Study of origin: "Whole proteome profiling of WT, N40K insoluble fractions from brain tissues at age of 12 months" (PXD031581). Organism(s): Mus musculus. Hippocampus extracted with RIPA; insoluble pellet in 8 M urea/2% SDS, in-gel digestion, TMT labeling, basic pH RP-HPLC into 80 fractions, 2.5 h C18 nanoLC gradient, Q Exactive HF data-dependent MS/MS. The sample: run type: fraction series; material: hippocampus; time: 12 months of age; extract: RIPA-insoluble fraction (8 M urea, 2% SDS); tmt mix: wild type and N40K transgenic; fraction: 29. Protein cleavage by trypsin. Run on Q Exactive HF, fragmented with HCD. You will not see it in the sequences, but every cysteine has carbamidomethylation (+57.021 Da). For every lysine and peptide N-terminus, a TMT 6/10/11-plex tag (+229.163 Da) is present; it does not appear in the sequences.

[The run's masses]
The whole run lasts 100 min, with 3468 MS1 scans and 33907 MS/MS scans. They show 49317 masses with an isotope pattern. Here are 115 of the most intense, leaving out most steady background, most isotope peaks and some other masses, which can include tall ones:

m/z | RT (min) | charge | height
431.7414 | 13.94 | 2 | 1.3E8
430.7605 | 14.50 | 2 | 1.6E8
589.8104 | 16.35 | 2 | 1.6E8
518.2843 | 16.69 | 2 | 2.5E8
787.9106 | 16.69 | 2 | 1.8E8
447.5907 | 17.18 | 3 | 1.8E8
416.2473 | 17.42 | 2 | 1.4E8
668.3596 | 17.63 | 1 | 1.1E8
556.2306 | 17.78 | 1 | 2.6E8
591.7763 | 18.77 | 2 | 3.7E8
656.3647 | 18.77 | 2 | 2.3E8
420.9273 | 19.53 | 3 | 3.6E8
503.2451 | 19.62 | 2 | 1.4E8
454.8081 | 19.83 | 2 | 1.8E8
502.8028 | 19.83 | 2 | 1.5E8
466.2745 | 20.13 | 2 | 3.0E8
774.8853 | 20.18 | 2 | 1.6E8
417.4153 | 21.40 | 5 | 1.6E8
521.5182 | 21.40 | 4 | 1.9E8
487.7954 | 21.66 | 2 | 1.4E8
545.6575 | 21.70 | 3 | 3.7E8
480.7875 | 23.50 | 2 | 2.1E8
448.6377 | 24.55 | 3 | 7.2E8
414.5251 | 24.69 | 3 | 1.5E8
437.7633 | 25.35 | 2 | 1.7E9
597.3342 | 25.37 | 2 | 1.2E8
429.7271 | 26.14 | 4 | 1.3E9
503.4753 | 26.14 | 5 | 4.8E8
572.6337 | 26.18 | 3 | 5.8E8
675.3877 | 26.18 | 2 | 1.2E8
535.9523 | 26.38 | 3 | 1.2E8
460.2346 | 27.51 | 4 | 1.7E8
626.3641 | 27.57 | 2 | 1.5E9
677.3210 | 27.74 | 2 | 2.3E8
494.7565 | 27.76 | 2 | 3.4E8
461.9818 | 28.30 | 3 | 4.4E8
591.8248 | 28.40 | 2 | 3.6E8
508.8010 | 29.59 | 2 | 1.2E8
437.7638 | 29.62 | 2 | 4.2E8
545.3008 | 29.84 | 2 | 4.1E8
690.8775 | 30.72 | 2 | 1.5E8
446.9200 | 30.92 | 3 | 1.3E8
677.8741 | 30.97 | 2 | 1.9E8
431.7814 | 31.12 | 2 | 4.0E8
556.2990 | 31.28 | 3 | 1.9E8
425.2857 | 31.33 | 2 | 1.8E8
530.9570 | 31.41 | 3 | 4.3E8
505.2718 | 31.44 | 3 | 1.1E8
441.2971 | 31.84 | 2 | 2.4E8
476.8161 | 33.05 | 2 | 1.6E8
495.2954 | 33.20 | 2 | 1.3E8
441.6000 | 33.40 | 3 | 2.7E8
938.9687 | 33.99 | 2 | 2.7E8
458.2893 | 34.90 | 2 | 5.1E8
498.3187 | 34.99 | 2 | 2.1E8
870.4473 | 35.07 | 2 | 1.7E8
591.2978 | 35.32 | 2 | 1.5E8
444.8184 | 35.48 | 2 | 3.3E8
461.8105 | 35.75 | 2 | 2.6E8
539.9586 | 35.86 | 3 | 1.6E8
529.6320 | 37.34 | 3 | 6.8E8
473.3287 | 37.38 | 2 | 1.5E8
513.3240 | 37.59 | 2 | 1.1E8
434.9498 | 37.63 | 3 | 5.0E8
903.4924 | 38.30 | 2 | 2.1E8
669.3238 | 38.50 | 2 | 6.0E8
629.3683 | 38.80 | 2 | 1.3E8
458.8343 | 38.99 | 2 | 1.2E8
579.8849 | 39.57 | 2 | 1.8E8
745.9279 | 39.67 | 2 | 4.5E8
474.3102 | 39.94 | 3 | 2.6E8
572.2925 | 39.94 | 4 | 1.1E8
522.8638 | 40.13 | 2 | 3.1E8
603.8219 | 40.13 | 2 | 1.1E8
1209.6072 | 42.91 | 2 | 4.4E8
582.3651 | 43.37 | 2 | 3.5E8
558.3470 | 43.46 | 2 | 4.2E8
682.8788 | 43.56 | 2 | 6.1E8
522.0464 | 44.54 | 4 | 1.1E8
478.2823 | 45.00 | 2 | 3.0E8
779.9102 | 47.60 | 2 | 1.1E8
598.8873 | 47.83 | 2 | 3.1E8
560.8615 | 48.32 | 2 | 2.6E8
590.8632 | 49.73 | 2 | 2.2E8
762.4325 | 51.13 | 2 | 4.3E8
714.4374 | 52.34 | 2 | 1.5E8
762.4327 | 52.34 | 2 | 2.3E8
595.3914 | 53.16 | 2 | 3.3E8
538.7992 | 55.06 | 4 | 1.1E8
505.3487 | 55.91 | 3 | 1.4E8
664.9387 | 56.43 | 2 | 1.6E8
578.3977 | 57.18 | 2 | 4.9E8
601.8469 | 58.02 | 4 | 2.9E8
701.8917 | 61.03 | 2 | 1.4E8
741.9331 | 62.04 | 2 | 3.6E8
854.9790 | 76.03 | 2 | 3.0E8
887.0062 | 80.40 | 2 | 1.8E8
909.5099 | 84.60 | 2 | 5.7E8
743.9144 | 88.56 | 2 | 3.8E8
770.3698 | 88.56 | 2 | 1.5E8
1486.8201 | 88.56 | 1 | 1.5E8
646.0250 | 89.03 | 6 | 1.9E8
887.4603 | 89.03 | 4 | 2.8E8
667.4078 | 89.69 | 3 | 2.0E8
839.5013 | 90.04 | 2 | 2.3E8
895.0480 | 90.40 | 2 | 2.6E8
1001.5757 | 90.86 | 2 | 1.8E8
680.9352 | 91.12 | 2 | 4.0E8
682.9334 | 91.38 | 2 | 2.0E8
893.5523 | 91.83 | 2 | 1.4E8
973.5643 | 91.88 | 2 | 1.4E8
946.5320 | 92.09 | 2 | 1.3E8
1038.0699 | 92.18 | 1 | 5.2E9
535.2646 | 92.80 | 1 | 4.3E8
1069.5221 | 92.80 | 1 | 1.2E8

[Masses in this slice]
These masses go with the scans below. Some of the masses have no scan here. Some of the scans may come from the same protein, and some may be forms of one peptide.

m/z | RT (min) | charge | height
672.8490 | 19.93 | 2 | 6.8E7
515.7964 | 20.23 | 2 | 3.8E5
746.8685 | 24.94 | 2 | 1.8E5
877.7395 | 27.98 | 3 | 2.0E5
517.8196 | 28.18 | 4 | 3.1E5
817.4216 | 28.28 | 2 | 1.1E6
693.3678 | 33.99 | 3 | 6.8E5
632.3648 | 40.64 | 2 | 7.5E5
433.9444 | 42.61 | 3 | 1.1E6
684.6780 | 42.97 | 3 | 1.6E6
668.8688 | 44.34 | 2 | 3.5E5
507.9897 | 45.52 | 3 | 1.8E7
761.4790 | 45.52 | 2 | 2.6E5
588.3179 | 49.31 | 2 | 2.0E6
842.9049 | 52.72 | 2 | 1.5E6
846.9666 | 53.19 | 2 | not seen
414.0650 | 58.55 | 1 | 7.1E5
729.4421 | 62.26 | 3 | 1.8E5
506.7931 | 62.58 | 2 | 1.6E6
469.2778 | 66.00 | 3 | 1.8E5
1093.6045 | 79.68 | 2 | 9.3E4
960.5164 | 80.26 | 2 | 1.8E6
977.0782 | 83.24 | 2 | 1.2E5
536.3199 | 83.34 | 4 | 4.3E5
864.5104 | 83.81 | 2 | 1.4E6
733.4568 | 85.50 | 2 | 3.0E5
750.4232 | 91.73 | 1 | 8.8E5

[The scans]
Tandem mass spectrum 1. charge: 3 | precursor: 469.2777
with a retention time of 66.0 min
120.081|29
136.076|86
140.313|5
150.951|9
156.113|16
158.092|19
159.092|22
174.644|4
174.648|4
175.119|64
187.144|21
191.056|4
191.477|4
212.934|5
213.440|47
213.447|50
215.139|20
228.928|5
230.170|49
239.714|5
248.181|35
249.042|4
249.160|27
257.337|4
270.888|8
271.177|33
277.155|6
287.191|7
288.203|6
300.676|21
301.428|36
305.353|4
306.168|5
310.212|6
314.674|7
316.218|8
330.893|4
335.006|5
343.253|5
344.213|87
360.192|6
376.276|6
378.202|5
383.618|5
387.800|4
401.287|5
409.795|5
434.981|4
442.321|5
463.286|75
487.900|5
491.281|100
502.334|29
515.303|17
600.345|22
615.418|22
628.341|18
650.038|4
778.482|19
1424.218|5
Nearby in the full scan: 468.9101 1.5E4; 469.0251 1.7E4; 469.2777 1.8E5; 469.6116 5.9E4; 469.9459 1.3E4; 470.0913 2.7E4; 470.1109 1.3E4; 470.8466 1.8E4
Fragment annotation:
* 175.12 = y1
* 288.20 = y2
* 401.29 = y3
* 502.33 = y4
* 615.42 = y5
* 778.48 = y6
* 344.21 = b1
* 491.28 = b2
* 628.34 = b3
* 314.67 = b3++
* 158.09 = y1-NH3
* 271.18 = y2-NH3
* 316.22 = a1
* 463.29 = a2
* 600.35 = a3
* 187.14 = internal IT-CO
* 215.14 = internal IT
* 249.16 = internal YI-CO
* 277.16 = internal YI
* 360.19 = internal YIT-H2O
* 378.20 = internal YIT
* 120.08 = imm F
* 136.08 = imm Y
* 230.17 = whole tag
Candidate peptides:
#1 NFHYITILR (near certain, 99%)
Source protein: Heparan-sulfate 6-O-sulfotransferase 2 (Hs6st2, Q80UW0)

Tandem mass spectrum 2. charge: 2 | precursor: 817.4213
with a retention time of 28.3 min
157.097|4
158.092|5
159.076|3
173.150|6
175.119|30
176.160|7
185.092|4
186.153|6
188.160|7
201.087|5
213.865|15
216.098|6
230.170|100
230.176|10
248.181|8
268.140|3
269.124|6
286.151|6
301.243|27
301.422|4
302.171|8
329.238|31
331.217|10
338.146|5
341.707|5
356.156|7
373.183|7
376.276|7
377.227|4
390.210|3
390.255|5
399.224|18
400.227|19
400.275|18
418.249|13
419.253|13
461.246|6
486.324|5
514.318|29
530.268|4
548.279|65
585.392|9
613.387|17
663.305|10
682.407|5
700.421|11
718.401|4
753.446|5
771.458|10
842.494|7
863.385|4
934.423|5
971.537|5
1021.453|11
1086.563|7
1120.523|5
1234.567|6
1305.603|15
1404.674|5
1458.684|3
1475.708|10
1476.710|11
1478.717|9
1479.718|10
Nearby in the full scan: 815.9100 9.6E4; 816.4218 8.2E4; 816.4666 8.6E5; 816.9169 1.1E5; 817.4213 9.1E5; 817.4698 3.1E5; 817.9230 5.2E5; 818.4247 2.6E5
Fragment annotation:
* 175.12 = y1
* 390.21 = y3
* 461.25 = y4
* 548.28 = y5
* 663.31 = y6
* 863.39 = y8
* 934.42 = y9
* 1021.45 = y10
* 1120.52 = y11
* 1234.57 = y12
* 1305.60 = y13
* 329.24 = b1
* 400.28 = b2
* 514.32 = b3
* 613.39 = b4
* 700.42 = b5
* 771.46 = b6
* 842.49 = b7
* 971.54 = b8
* 1086.56 = b9
* 158.09 = y1-NH3
* 286.15 = y2-NH3
* 373.18 = y3-NH3
* 530.27 = y5-H2O
* 682.41 = b5-H2O
* 753.45 = b6-H2O
* 301.24 = a1
* 486.32 = a3
* 585.39 = a4
* 159.08 = internal SA
* 201.09 = internal AE
* 216.10 = internal SQ
* 230.17 = whole tag
Candidate peptides:
#1 VANVSAAEDSASQR (near certain, 99%)
Source protein: Probable ATP-dependent RNA helicase DDX56 (Ddx56, Q9D0R4)

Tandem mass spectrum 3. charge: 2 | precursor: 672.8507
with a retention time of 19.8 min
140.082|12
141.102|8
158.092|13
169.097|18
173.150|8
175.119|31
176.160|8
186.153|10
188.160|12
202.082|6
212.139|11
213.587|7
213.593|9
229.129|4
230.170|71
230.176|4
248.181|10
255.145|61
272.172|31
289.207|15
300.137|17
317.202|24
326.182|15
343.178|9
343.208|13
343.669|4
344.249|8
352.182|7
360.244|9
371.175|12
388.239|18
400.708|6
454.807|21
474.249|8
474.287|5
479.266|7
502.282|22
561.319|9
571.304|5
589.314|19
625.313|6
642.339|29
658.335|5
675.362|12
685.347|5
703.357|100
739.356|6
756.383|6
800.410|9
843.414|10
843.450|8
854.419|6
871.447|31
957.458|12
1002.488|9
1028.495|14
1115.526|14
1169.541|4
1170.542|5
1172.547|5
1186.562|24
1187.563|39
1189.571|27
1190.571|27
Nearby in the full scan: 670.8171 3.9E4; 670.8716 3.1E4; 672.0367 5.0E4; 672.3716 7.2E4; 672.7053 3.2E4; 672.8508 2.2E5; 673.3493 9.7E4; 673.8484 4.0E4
Fragment annotation:
* 175.12 = y1
* 272.17 = y2
* 343.21 = y3
* 474.25 = y4
* 642.34 = y6
* 756.38 = y7
* 843.41 = y8
* 957.46 = y9
* 1028.50 = y10
* 317.20 = b1
* 388.24 = b2
* 502.28 = b3
* 589.31 = b4
* 703.36 = b5
* 800.41 = b6
* 871.45 = b7
* 1002.49 = b8
* 158.09 = y1-NH3
* 255.15 = y2-NH3
* 326.18 = y3-NH3
* 625.31 = y6-NH3
* 739.36 = y7-NH3
* 571.30 = b4-H2O
* 685.35 = b5-H2O
* 854.42 = b7-NH3
* 289.21 = a1
* 360.24 = a2
* 474.29 = a3
* 561.32 = a4
* 675.36 = a5
* 843.45 = a7
* 141.10 = internal PA-CO
* 169.10 = internal PA
* 202.08 = internal NS
* 300.14 = internal PAM
* 371.18 = internal PAMA
* 230.17 = whole tag
Candidate peptides:
#1 SANSNPAMAPR (near certain, 99%)
Source protein: Somatostatin (Sst, P60041)

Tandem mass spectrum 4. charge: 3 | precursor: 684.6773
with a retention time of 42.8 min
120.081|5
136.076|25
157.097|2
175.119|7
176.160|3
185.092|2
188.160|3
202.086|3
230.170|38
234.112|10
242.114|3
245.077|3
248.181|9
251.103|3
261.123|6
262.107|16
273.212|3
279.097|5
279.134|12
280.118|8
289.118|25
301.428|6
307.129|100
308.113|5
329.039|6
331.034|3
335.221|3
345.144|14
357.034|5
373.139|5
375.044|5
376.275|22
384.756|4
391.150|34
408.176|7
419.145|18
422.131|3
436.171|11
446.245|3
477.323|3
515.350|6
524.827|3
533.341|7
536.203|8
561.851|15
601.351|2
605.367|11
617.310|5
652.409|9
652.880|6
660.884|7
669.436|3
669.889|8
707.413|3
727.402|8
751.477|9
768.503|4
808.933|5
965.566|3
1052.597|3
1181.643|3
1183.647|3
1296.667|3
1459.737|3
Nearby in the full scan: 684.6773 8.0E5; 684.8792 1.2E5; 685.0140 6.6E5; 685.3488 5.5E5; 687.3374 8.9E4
Fragment annotation: nothing assigned
Candidate peptides: none found

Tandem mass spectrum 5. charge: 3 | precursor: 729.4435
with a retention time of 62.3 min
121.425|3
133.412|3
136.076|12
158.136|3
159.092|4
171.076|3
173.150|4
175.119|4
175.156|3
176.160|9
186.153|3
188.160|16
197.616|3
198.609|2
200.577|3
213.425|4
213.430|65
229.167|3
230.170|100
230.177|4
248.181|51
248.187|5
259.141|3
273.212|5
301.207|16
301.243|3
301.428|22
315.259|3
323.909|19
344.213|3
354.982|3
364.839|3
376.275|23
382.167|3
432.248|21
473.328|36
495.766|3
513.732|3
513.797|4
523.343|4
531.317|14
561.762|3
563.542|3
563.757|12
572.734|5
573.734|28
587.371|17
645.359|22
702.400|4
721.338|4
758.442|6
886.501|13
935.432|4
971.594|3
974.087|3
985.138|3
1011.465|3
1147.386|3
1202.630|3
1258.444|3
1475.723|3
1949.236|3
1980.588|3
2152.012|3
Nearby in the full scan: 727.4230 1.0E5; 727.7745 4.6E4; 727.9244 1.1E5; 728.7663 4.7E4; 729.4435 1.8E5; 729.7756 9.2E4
Fragment annotation:
* 376.28 = y1
* 473.33 = y2
* 587.37 = y3
* 702.40 = y4
* 301.21 = b1
* 432.25 = b2
* 531.32 = b3
* 645.36 = b4
* 758.44 = b5
* 886.50 = b6
* 273.21 = a1
* 230.17 = whole tag
Candidate peptides:
#1 AMVNLQIQKDNPK (very likely, 90%)
Source protein: CDGSH iron-sulfur domain-containing protein 1 (Cisd1, Q91WS0)

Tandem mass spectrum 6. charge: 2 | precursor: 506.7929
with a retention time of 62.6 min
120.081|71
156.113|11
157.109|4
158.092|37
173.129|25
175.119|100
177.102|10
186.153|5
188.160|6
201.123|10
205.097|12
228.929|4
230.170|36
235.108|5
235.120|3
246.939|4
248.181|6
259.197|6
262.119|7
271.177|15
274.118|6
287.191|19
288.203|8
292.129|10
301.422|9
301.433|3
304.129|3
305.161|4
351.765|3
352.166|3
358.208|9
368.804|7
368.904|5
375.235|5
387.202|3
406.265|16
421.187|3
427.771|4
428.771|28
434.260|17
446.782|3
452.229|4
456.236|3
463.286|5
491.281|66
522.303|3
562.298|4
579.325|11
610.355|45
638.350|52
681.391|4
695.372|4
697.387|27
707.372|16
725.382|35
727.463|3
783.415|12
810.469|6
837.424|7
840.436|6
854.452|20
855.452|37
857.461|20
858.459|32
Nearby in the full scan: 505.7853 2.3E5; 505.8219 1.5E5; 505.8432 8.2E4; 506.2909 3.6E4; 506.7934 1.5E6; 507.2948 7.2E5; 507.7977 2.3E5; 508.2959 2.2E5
Fragment annotation:
* 175.12 = y1
* 288.20 = y2
* 375.24 = y3
* 522.30 = y4
* 579.33 = y5
* 287.19 = b1
* 434.26 = b2
* 491.28 = b3
* 638.35 = b4
* 725.38 = b5
* 157.11 = y1-H2O
* 158.09 = y1-NH3
* 271.18 = y2-NH3
* 358.21 = y3-NH3
* 562.30 = y5-NH3
* 707.37 = b5-H2O
* 259.20 = a1
* 406.27 = a2
* 463.29 = a3
* 610.36 = a4
* 697.39 = a5
* 173.13 = internal SL-CO
* 177.10 = internal FG-CO
* 201.12 = internal SL
* 205.10 = internal FG
* 235.11 = internal FS
* 274.12 = internal GFS-H2O
* 292.13 = internal GFS
* 352.17 = internal FGF
* 120.08 = imm F
* 230.17 = whole tag
Candidate peptides:
#1 GFGFSLR (toss-up, 50%)
#2 GFGFSIR (toss-up, 50%)
These differ only by I and L, which have the same mass.
Source protein: Membrane-associated guanylate kinase, WW and PDZ domain-containing protein 2 (Magi2, A0A0G2JE00) (or a close relative)

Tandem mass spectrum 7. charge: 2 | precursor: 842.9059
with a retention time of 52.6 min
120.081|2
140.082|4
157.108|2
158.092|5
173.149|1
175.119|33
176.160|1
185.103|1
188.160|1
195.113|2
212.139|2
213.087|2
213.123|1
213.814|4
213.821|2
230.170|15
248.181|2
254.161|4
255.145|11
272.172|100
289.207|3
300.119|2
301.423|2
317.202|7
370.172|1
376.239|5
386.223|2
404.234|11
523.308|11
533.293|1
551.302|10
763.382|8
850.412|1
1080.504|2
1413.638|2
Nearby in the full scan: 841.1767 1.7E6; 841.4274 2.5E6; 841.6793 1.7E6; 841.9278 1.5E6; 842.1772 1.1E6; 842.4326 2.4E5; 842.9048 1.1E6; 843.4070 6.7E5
Fragment annotation:
* 175.12 = y1
* 272.17 = y2
* 317.20 = b1
* 404.23 = b2
* 551.30 = b3
* 763.38 = b5
* 850.41 = b6
* 1080.50 = b8
* 1413.64 = b11
* 157.11 = y1-H2O
* 158.09 = y1-NH3
* 254.16 = y2-H2O
* 255.15 = y2-NH3
* 370.17 = y3-NH3
* 386.22 = b2-H2O
* 533.29 = b3-H2O
* 289.21 = a1
* 376.24 = a2
* 523.31 = a3
* 213.09 = internal PD
* 300.12 = internal PDS
* 120.08 = imm F
* 230.17 = whole tag
Candidate peptides:
#1 SSFPDSTEAFDPR (near certain, 99%)
Source protein: Membrane-associated guanylate kinase, WW and PDZ domain-containing protein 2 (Magi2, A0A0G2JE00)

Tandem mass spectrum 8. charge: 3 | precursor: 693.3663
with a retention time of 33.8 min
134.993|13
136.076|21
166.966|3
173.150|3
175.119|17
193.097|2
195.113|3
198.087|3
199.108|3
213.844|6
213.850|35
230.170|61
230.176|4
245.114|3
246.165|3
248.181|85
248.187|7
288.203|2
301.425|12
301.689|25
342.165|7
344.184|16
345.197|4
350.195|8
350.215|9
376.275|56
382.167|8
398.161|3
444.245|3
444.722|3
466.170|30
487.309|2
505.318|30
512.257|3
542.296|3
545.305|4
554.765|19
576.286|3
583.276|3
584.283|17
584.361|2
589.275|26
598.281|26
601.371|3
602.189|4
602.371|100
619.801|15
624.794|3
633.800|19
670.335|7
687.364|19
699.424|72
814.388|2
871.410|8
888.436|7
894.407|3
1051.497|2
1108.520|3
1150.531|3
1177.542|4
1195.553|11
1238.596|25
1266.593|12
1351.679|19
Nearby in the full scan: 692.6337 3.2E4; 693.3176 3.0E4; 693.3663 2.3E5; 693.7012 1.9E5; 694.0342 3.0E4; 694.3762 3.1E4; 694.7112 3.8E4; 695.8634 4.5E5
Fragment annotation:
* 376.28 = y1
* 505.32 = y2
* 602.37 = y3
* 301.69 = y3++
* 699.42 = y4
* 350.22 = y4++
* 345.20 = b1
* 687.36 = b4
* 344.18 = b4++
* 888.44 = b7
* 444.72 = b7++
* 1051.50 = b8
* 1108.52 = b9
* 554.77 = b9++
* 1195.55 = b10
* 598.28 = b10++
* 1266.59 = b11
* 633.80 = b11++
* 487.31 = y2-H2O
* 584.36 = y3-H2O
* 670.34 = b4-NH3
* 814.39 = b6-NH3
* 871.41 = b7-NH3
* 1177.54 = b10-H2O
* 589.28 = b10-H2O++
* 624.79 = b11-H2O++
* 1238.60 = a11
* 195.11 = internal PP
* 136.08 = imm Y
* 230.17 = whole tag
Candidate peptides:
#1 DRADGSGYGSALPPEK (near certain, 99%)
Source protein: Afadin (Afdn, Q9QZQ1)

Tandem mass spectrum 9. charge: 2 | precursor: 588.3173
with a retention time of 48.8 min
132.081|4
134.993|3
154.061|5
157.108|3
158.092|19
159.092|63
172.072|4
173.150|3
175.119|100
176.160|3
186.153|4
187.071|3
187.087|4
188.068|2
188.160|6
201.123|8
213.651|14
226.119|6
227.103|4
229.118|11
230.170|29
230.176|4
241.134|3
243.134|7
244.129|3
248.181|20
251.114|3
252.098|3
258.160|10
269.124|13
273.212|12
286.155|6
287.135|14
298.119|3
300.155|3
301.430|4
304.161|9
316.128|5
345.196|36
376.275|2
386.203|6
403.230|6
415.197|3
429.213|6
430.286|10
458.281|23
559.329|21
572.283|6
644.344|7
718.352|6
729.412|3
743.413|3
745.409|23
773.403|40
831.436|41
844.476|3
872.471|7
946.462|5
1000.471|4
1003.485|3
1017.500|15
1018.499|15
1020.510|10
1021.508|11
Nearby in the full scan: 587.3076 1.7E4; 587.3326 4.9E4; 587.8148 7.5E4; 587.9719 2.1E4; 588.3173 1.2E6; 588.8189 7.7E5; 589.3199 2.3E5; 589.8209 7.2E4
Fragment annotation:
* 175.12 = y1
* 304.16 = y2
* 403.23 = y3
* 718.35 = y5
* 831.44 = y6
* 345.20 = b1
* 458.28 = b2
* 773.40 = b4
* 872.47 = b5
* 157.11 = y1-H2O
* 158.09 = y1-NH3
* 287.14 = y2-NH3
* 386.20 = y3-NH3
* 572.28 = y4-NH3
* 430.29 = a2
* 559.33 = a3
* 745.41 = a4
* 844.48 = a5
* 201.12 = internal VE-CO
* 229.12 = internal VE
* 243.13 = internal LE
* 258.16 = internal WV-CO
* 286.16 = internal WV
* 298.12 = internal EW-H2O
* 316.13 = internal EW
* 415.20 = internal EWV
* 429.21 = internal LEW
* 159.09 = imm W
* 230.17 = whole tag
Candidate peptides:
#1 DLEWVER (near certain, 98%)
Source protein: Probable rRNA-processing protein EBP2 (Ebna1bp2, Q9D903)

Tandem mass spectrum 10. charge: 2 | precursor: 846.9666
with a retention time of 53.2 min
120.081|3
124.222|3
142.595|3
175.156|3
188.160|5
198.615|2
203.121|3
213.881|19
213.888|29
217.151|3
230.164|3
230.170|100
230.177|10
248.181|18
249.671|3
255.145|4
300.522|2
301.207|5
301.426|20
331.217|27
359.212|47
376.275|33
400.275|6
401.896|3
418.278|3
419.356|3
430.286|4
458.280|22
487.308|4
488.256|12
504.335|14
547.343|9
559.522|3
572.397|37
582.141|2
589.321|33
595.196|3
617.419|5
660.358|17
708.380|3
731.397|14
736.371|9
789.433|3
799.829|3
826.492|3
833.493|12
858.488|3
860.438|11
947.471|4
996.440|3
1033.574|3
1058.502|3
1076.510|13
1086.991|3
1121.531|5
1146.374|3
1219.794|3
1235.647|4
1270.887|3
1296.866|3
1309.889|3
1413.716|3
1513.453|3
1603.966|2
Fragment annotation:
* 376.28 = y1
* 504.34 = y2
* 617.42 = y3
* 833.49 = y5
* 1033.57 = y7
* 1235.65 = y9
* 359.21 = b1
* 458.28 = b2
* 589.32 = b3
* 660.36 = b4
* 731.40 = b5
* 860.44 = b6
* 947.47 = b7
* 1076.51 = b8
* 487.31 = y2-NH3
* 1058.50 = b8-H2O
* 331.22 = a1
* 430.29 = a2
* 230.17 = whole tag
Candidate peptides:
#1 EVMAAESELQK (near certain, 99%)
Source protein: Protein DPCD (Dpcd, Q8BPA8)

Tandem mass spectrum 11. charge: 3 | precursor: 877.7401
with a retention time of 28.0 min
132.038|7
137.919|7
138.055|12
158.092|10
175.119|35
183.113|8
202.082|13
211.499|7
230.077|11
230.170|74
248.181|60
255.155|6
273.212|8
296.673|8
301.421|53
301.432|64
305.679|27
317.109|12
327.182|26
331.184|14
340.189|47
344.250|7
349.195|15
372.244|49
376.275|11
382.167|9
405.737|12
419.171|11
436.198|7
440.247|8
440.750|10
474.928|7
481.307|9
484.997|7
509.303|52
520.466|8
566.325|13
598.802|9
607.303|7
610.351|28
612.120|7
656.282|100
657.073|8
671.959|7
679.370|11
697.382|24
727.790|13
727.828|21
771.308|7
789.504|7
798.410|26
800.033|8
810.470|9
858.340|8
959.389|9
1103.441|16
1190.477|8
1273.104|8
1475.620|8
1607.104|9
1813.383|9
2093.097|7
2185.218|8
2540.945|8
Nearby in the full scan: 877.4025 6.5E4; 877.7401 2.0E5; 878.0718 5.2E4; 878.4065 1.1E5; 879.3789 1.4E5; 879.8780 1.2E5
Fragment annotation:
* 175.12 = y1
* 436.20 = y3
* 656.28 = y5
* 771.31 = y6
* 858.34 = y7
* 959.39 = y8
* 1103.44 = y10
* 1190.48 = y11
* 372.24 = b2
* 509.30 = b3
* 255.16 = b3++
* 610.35 = b4
* 305.68 = b4++
* 697.38 = b5
* 349.20 = b5++
* 810.47 = b6
* 405.74 = b6++
* 607.30 = b10++
* 158.09 = y1-NH3
* 419.17 = y3-NH3
* 296.67 = b4-H2O++
* 679.37 = b5-H2O
* 340.19 = b5-H2O++
* 440.25 = b7-H2O++
* 273.21 = a1
* 344.25 = a2
* 481.31 = a3
* 202.08 = internal SN
* 230.08 = internal ND
* 317.11 = internal SND
* 230.17 = whole tag
* 440.75 = b7-H2O++ iso1
Candidate peptides:
#1 AAHTSLSNDSLNSGSTSDGYCTR selected as M+1 (near certain, 98%)
Source protein: Adenomatous polyposis coli protein 2 (Apc2, Q9Z1K7)

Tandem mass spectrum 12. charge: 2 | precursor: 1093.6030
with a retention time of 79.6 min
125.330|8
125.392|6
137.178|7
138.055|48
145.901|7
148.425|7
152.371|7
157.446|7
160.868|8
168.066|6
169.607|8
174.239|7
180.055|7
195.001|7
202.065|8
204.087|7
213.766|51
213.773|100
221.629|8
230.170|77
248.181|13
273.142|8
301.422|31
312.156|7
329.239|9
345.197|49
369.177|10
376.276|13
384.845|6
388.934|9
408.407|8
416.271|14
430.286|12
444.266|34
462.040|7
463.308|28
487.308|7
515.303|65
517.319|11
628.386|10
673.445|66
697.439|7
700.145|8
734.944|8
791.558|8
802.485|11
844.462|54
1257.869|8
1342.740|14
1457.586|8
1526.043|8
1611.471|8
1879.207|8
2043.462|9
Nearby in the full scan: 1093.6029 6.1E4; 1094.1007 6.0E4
Fragment annotation:
* 376.28 = y1
* 463.31 = y2
* 673.45 = y4
* 802.49 = y5
* 1342.74 = y11
* 345.20 = b1
* 444.27 = b2
* 515.30 = b3
* 628.39 = b4
* 844.46 = b6
* 416.27 = a2
* 487.31 = a3
* 312.16 = internal DPV
* 369.18 = internal DPVG
* 230.17 = whole tag
Candidate peptides:
#1 DVALTDPVGDTAEPLSK (near certain, 99%)
Source protein: Transient receptor potential cation channel subfamily M member 2 (Trpm2, Q91YD4)

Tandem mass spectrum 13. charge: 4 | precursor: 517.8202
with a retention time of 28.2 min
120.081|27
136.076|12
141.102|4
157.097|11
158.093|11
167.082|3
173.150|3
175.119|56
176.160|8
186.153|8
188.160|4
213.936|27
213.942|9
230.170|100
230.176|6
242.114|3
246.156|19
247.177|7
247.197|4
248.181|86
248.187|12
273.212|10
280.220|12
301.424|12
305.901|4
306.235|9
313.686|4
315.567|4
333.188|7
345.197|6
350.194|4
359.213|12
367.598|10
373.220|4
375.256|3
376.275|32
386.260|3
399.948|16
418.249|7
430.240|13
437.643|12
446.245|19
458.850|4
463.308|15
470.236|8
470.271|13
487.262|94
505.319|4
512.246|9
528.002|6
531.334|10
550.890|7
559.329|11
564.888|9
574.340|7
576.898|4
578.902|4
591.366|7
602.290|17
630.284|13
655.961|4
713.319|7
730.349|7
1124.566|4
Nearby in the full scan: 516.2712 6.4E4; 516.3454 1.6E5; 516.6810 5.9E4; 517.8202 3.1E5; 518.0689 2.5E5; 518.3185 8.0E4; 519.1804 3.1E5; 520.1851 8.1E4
Fragment annotation:
* 175.12 = y1
* 246.16 = y2
* 333.19 = y3
* 430.24 = y4
* 487.26 = y5
* 602.29 = y6
* 730.35 = y7
* 1124.57 = y11
* 315.57 = b2+++
* 564.89 = b4++
* 528.00 = b8+++
* 158.09 = y1-NH3
* 470.24 = y5-NH3
* 713.32 = y7-NH3
* 242.11 = internal GPS
* 230.17 = whole tag
Candidate peptides:
#1 KKPSPLQDGPSAR (near certain, 99%)
Source protein: E3 ubiquitin-protein ligase Jade-2 (Jade2, Q6ZQF7)

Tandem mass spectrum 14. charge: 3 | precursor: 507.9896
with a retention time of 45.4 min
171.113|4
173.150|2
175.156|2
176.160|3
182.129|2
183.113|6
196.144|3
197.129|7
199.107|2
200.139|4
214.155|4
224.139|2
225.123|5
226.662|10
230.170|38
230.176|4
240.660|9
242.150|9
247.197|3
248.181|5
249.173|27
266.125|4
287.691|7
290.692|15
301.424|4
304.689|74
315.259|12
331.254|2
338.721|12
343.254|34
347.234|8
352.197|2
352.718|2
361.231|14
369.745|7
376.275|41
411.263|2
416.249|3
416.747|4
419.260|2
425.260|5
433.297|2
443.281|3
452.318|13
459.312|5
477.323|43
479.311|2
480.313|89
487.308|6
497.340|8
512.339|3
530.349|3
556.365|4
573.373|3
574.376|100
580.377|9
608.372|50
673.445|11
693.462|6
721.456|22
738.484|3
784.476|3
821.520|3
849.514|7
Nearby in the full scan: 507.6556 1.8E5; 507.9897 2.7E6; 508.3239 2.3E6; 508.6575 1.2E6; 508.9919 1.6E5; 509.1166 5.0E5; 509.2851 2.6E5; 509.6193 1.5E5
Fragment annotation:
* 376.28 = y1
* 477.32 = y2
* 574.38 = y3
* 287.69 = y3++
* 673.45 = y4
* 343.25 = b1
* 480.31 = b2
* 240.66 = b2++
* 608.37 = b3
* 304.69 = b3++
* 721.46 = b4
* 361.23 = b4++
* 849.51 = b5
* 425.26 = b5++
* 459.31 = y2-H2O
* 556.37 = y3-H2O
* 784.48 = y5-NH3
* 352.72 = b4-NH3++
* 416.75 = b5-NH3++
* 315.26 = a1
* 452.32 = a2
* 580.38 = a3
* 693.46 = a4
* 821.52 = a5
* 171.11 = internal PT-CO
* 197.13 = internal VP
* 199.11 = internal PT
* 214.16 = internal QL-CO
* 242.15 = internal QL
* 266.13 = internal HQ
* 230.17 = whole tag
Candidate peptides:
#1 LHQLQVPTK (near certain, 99%)
Source protein: Probable rRNA-processing protein EBP2 (Ebna1bp2, Q9D903)

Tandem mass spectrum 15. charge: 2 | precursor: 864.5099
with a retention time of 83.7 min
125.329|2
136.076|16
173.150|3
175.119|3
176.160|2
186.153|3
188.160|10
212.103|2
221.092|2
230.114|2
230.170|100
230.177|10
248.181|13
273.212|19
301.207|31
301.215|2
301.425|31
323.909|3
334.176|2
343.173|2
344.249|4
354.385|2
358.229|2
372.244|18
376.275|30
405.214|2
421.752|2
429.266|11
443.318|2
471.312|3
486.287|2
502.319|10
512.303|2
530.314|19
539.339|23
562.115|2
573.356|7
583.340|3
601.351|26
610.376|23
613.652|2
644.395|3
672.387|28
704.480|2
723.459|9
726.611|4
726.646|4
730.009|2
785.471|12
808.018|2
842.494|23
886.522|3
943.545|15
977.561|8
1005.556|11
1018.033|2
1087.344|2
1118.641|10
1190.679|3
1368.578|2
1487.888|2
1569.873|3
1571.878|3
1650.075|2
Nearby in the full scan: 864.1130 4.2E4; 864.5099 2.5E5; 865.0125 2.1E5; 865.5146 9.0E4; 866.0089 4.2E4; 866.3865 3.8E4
Fragment annotation:
* 376.28 = y1
* 539.34 = y2
* 610.38 = y3
* 723.46 = y4
* 886.52 = y5
* 943.55 = y6
* 301.21 = b1
* 372.24 = b2
* 429.27 = b3
* 530.31 = b4
* 601.35 = b5
* 672.39 = b6
* 785.47 = b7
* 842.49 = b8
* 1005.56 = b9
* 1118.64 = b10
* 512.30 = b4-H2O
* 583.34 = b5-H2O
* 273.21 = a1
* 344.25 = a2
* 502.32 = a4
* 573.36 = a5
* 644.40 = a6
* 977.56 = a9
* 212.10 = internal AGT-H2O
* 221.09 = internal GY
* 230.11 = internal AGT
* 334.18 = internal LGY
* 405.21 = internal ALGY
* 136.08 = imm Y
* 230.17 = whole tag
Candidate peptides:
#1 AAGTAALGYLAYK (near certain, 99%)
Source protein: CDGSH iron-sulfur domain-containing protein 1 (Cisd1, Q91WS0)

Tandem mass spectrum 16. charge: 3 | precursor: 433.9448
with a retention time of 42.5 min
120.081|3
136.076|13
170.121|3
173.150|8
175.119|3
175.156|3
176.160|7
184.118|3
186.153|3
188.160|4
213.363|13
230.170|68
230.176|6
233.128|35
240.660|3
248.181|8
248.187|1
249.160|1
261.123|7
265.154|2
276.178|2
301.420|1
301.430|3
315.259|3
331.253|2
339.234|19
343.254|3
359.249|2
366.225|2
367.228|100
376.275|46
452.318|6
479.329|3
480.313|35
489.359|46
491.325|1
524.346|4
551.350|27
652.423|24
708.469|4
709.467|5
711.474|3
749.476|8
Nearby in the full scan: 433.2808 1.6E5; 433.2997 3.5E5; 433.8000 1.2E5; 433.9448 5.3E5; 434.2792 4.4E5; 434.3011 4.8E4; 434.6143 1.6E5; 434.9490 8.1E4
Fragment annotation:
* 376.28 = y1
* 489.36 = y2
* 652.42 = y3
* 749.48 = y4
* 367.23 = b1
* 184.12 = b1++
* 480.31 = b2
* 240.66 = b2++
* 551.35 = b3
* 276.18 = b3++
* 359.25 = y1-NH3
* 339.23 = a1
* 452.32 = a2
* 233.13 = internal PY-CO
* 261.12 = internal PY
* 136.08 = imm Y
* 230.17 = whole tag
Candidate peptides:
#1 HLAPYLK (near certain, 99%)
Source protein: E3 ubiquitin-protein ligase listerin (Ltn1, Q6A009)

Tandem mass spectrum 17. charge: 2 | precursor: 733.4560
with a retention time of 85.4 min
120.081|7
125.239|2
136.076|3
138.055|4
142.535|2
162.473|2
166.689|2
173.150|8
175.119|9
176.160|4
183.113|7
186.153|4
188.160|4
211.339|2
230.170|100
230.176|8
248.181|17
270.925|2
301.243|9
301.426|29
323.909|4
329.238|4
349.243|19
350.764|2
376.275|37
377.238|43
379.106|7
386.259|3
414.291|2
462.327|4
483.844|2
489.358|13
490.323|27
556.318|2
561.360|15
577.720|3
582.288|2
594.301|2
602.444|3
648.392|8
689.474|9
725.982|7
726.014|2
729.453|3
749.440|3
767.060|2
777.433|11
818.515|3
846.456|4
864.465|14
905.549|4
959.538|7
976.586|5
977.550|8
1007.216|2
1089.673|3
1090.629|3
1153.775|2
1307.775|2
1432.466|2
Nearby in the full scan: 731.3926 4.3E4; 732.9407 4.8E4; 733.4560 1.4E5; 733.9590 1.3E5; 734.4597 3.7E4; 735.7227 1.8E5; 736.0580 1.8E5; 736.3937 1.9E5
Fragment annotation:
* 376.28 = y1
* 489.36 = y2
* 602.44 = y3
* 689.47 = y4
* 818.52 = y5
* 905.55 = y6
* 976.59 = y7
* 1089.67 = y8
* 377.24 = b1
* 490.32 = b2
* 561.36 = b3
* 648.39 = b4
* 777.43 = b5
* 864.47 = b6
* 977.55 = b7
* 1090.63 = b8
* 846.46 = b6-H2O
* 959.54 = b7-H2O
* 349.24 = a1
* 462.33 = a2
* 749.44 = a5
* 120.08 = imm F
* 230.17 = whole tag
Candidate peptides:
#1 FLASESLIK (near certain, 99%)
Source protein: Large ribosomal subunit protein uL1 (Rpl10a, P53026)

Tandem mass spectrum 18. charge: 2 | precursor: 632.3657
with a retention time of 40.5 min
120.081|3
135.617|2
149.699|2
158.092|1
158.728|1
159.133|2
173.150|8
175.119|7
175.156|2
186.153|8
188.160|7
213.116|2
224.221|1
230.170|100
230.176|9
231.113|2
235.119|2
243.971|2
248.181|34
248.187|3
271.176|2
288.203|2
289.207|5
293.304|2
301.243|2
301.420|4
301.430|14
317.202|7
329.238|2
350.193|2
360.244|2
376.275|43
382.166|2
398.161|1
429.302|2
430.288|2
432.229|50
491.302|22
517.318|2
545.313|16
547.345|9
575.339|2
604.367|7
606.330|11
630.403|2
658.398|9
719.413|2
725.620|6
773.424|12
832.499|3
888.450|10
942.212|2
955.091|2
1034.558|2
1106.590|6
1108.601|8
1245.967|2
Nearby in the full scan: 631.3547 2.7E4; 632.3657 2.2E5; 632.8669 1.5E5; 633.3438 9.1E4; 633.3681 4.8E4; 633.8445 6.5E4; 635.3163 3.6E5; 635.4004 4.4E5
Fragment annotation:
* 376.28 = y1
* 491.30 = y2
* 606.33 = y3
* 719.41 = y4
* 832.50 = y5
* 317.20 = b1
* 432.23 = b2
* 545.31 = b3
* 658.40 = b4
* 773.42 = b5
* 888.45 = b6
* 289.21 = a1
* 517.32 = a3
* 630.40 = a4
* 230.17 = whole tag
Candidate peptides:
#1 SDLIDDK (very likely, 90%)
#2 SDLLDDK (long shot, 10%)
These differ only by I and L, which have the same mass.
Source protein: Vacuolar protein sorting-associated protein 8 homolog (Vps8, Q0P5W1) (or a close relative)

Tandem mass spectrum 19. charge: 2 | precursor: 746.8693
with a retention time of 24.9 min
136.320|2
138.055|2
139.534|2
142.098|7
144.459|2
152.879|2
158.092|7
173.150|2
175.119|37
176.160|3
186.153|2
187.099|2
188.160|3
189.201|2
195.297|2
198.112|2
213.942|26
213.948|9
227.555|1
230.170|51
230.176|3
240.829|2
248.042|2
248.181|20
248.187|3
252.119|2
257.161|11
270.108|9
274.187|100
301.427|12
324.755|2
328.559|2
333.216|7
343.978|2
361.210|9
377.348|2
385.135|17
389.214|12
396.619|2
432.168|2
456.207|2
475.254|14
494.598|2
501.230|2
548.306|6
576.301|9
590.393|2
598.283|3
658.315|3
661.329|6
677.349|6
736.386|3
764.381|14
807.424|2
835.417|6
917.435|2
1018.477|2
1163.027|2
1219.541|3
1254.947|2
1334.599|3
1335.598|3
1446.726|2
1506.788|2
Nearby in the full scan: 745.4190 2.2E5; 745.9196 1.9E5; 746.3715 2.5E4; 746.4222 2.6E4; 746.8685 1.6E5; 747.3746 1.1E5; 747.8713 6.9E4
Fragment annotation:
* 175.12 = y1
* 274.19 = y2
* 389.21 = y3
* 658.32 = y6
* 917.44 = y9
* 1018.48 = y10
* 361.21 = b1
* 475.25 = b2
* 576.30 = b3
* 677.35 = b4
* 764.38 = b5
* 835.42 = b6
* 1219.54 = b10
* 158.09 = y1-NH3
* 257.16 = y2-NH3
* 501.23 = y10-NH3++
* 333.22 = a1
* 548.31 = a3
* 736.39 = a5
* 807.42 = a6
* 270.11 = internal PGD
* 385.14 = internal PGDD
* 230.17 = whole tag
Candidate peptides:
#1 MNTTSAPGDDVR (near certain, 99%)
Source protein: Dedicator of cytokinesis protein 2 (Dock2, Q8C3J5)

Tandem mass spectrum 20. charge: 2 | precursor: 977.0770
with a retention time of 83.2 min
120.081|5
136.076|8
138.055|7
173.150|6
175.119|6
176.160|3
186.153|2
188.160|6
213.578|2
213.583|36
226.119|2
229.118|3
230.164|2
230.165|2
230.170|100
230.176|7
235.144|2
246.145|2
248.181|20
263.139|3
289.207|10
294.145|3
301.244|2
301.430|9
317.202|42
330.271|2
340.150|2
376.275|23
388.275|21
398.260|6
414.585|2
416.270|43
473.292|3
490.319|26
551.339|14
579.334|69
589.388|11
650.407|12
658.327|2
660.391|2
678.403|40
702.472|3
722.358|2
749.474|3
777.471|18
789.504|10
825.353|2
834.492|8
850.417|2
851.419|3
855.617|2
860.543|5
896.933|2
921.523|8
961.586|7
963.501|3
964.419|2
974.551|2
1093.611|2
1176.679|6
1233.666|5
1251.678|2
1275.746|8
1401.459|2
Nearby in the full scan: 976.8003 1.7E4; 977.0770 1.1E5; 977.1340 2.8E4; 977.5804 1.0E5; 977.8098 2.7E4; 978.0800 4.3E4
Fragment annotation:
* 376.28 = y1
* 490.32 = y2
* 589.39 = y3
* 702.47 = y4
* 789.50 = y5
* 860.54 = y6
* 961.59 = y7
* 1176.68 = y10
* 1275.75 = y11
* 317.20 = b1
* 416.27 = b2
* 579.33 = b3
* 678.40 = b4
* 777.47 = b5
* 834.49 = b6
* 921.52 = b7
* 1093.61 = b9
* 1251.68 = b11
* 473.29 = y2-NH3
* 398.26 = b2-H2O
* 660.39 = b4-H2O
* 974.55 = b8-H2O
* 1233.67 = b11-H2O
* 289.21 = a1
* 388.28 = a2
* 551.34 = a3
* 650.41 = a4
* 749.47 = a5
* 235.14 = internal VY-CO
* 263.14 = internal VY
* 136.08 = imm Y
* 230.17 = whole tag
Candidate peptides:
#1 SVYVVGSATASLVNK (near certain, 99%)
Source protein: Uroporphyrinogen-III synthase (Uros, P51163)

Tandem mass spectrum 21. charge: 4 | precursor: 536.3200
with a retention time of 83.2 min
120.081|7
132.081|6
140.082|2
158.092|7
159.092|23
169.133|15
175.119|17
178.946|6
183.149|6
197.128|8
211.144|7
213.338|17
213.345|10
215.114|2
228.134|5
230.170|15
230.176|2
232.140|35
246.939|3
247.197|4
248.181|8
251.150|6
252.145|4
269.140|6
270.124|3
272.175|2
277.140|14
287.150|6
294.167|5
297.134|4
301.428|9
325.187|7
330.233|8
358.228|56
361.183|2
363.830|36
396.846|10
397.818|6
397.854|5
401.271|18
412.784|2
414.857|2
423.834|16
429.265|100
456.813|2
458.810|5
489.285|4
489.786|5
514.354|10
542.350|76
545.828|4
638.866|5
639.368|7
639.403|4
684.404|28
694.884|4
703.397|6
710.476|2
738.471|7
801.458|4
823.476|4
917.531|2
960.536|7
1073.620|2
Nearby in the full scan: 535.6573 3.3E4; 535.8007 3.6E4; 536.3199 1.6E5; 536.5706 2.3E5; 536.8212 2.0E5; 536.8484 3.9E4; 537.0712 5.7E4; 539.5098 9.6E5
Fragment annotation:
* 175.12 = y1
* 232.14 = y2
* 361.18 = y3
* 684.40 = y6
* 489.29 = y8++
* 545.83 = y9++
* 638.87 = y10++
* 358.23 = b1
* 429.27 = b2
* 542.35 = b3
* 639.40 = b4
* 738.47 = b5
* 158.09 = y1-NH3
* 215.11 = y2-NH3
* 823.48 = y7-NH3
* 960.54 = y8-NH3
* 1073.62 = y9-NH3
* 330.23 = a1
* 401.27 = a2
* 514.35 = a3
* 710.48 = a5
* 169.13 = internal PV-CO
* 183.15 = internal LP-CO
* 197.13 = internal PV
* 211.14 = internal LP
* 228.13 = internal VQ
* 251.15 = internal LH
* 294.17 = internal HR
* 325.19 = internal PVQ
* 159.09 = imm W
* 230.17 = whole tag
* 639.37 = y10++ iso1
Candidate peptides:
#1 QALPVQWLHRPLLEGR (near certain, 99%)
Source protein: E3 ubiquitin-protein ligase listerin (Ltn1, Q6A009)

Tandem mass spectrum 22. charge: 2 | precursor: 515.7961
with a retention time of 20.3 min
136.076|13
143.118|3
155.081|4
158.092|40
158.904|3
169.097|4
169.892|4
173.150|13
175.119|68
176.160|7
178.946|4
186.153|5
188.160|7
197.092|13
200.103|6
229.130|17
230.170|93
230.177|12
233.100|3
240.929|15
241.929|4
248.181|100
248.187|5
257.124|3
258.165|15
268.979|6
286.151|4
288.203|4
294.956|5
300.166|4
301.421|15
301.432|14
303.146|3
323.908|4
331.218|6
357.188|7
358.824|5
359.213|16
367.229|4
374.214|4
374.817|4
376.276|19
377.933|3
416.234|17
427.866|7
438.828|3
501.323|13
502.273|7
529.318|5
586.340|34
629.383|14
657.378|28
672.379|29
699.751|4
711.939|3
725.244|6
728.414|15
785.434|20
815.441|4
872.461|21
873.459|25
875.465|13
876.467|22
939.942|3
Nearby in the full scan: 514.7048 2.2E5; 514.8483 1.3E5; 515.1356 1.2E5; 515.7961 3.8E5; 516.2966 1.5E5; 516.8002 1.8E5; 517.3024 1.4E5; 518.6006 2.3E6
Fragment annotation:
* 175.12 = y1
* 374.21 = y4
* 502.27 = y6
* 672.38 = y8
* 359.21 = b1
* 416.23 = b2
* 529.32 = b3
* 586.34 = b4
* 657.38 = b5
* 728.41 = b6
* 785.43 = b7
* 158.09 = y1-NH3
* 229.13 = y2-NH3
* 286.15 = y3-NH3
* 357.19 = y4-NH3
* 331.22 = a1
* 501.32 = a3
* 629.38 = a5
* 200.10 = internal GAA
* 257.12 = internal GAAG
* 230.17 = whole tag
Candidate peptides:
#1 EGLGAAGAR (near certain, 99%)
Source protein: Membrane-associated guanylate kinase, WW and PDZ domain-containing protein 2 (Magi2, A0A0G2JE00)

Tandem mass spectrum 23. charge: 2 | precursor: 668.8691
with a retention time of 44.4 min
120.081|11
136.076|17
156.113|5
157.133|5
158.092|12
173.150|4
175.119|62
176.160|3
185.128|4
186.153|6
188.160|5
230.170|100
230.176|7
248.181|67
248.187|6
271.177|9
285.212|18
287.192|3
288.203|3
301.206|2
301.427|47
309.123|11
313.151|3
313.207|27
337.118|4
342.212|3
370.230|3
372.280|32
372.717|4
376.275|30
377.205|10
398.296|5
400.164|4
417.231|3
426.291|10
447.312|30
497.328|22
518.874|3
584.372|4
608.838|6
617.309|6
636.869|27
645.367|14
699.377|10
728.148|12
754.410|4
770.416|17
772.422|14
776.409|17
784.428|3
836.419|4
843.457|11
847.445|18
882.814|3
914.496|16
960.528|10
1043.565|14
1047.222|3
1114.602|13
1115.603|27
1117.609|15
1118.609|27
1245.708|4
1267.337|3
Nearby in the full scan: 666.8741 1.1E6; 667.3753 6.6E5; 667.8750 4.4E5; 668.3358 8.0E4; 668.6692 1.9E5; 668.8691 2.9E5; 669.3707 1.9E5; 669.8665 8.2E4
Fragment annotation:
* 175.12 = y1
* 288.20 = y2
* 645.37 = y7
* 776.41 = y8
* 847.45 = y9
* 960.53 = y10
* 377.21 = b1
* 836.42 = b6
* 158.09 = y1-NH3
* 271.18 = y2-NH3
* 342.21 = y3-NH3
* 426.29 = b2-CH4SO
* 497.33 = b3-CH4SO
* 772.42 = b6-CH4SO
* 843.46 = b7-CH4SO
* 914.50 = b8-CH4SO
* 636.87 = precursor-CH4SO++
* 230.17 = whole tag
Candidate peptides:
#1 M(+15.99)IAMGSAAALR (near certain, 99%)
Source protein: Adenomatous polyposis coli protein 2 (Apc2, Q9Z1K7) (or a close relative)

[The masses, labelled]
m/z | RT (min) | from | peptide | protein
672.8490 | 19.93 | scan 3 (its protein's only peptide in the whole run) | SANSNPAMAPR | Sst (rests on one peptide)
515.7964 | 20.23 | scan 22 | EGLGAAGAR | Magi2
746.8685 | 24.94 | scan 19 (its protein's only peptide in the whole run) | MNTTSAPGDDVR | Dock2 (rests on one peptide)
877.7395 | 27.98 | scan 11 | AAHTSLSNDSLNSGSTSDGYCTR selected as M+1 | Apc2
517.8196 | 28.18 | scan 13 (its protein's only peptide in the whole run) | KKPSPLQDGPSAR | Jade2 (rests on one peptide)
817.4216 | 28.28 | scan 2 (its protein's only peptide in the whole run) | VANVSAAEDSASQR | Ddx56 (rests on one peptide)
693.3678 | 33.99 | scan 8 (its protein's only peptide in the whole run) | DRADGSGYGSALPPEK | Afdn (rests on one peptide)
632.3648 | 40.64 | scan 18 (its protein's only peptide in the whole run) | SDLIDDK | Vps8 (or a close relative) (rests on one peptide)
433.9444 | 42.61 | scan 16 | HLAPYLK | Ltn1
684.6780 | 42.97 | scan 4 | unknown | -
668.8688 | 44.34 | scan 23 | M(+15.99)IAMGSAAALR | Apc2 (or a close relative)
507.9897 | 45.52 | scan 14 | LHQLQVPTK | Ebna1bp2
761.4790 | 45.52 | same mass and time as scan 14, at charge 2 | LHQLQVPTK | Ebna1bp2
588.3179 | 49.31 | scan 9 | DLEWVER | Ebna1bp2
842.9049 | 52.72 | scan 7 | SSFPDSTEAFDPR | Magi2
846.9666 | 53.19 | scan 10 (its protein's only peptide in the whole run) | EVMAAESELQK | Dpcd (rests on one peptide)
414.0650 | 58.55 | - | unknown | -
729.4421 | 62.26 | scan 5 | AMVNLQIQKDNPK | Cisd1
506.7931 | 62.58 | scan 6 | GFGFSLR (I or L uncertain) | Magi2 (or a close relative)
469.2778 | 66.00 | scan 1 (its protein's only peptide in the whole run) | NFHYITILR | Hs6st2 (rests on one peptide)
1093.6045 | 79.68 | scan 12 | DVALTDPVGDTAEPLSK | Trpm2
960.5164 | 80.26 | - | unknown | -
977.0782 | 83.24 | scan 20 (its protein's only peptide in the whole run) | SVYVVGSATASLVNK | Uros (rests on one peptide)
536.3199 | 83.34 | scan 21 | QALPVQWLHRPLLEGR | Ltn1
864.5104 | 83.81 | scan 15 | AAGTAALGYLAYK | Cisd1
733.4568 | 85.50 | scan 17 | FLASESLIK | Rpl10a
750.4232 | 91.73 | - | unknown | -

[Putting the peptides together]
- Scans 5 and 15: 2 peptides of CDGSH iron-sulfur domain-containing protein 1 (Cisd1, Q91WS0). These scans cover residues 20-32 and 43-55 of its 108 residues.
- Scans 6, 7 and 22: 3 peptides of Membrane-associated guanylate kinase, WW and PDZ domain-containing protein 2 (Magi2, A0A0G2JE00). These scans cover residues 725-737, 1148-1154 and 1351-1359 of its 1414 residues. 1 of the peptides could also come from a close relative.
- Scans 9 and 14: 2 peptides of Probable rRNA-processing protein EBP2 (Ebna1bp2, Q9D903). These scans cover residues 63-69 and 123-131 of its 306 residues.
- Scans 11 and 23: 2 peptides of Adenomatous polyposis coli protein 2 (Apc2, Q9Z1K7). These scans cover residues 675-685 and 909-931 of its 2274 residues. 1 of the peptides could also come from a close relative.
- Scans 16 and 21: 2 peptides of E3 ubiquitin-protein ligase listerin (Ltn1, Q6A009). These scans cover residues 139-145 and 958-973 of its 1767 residues.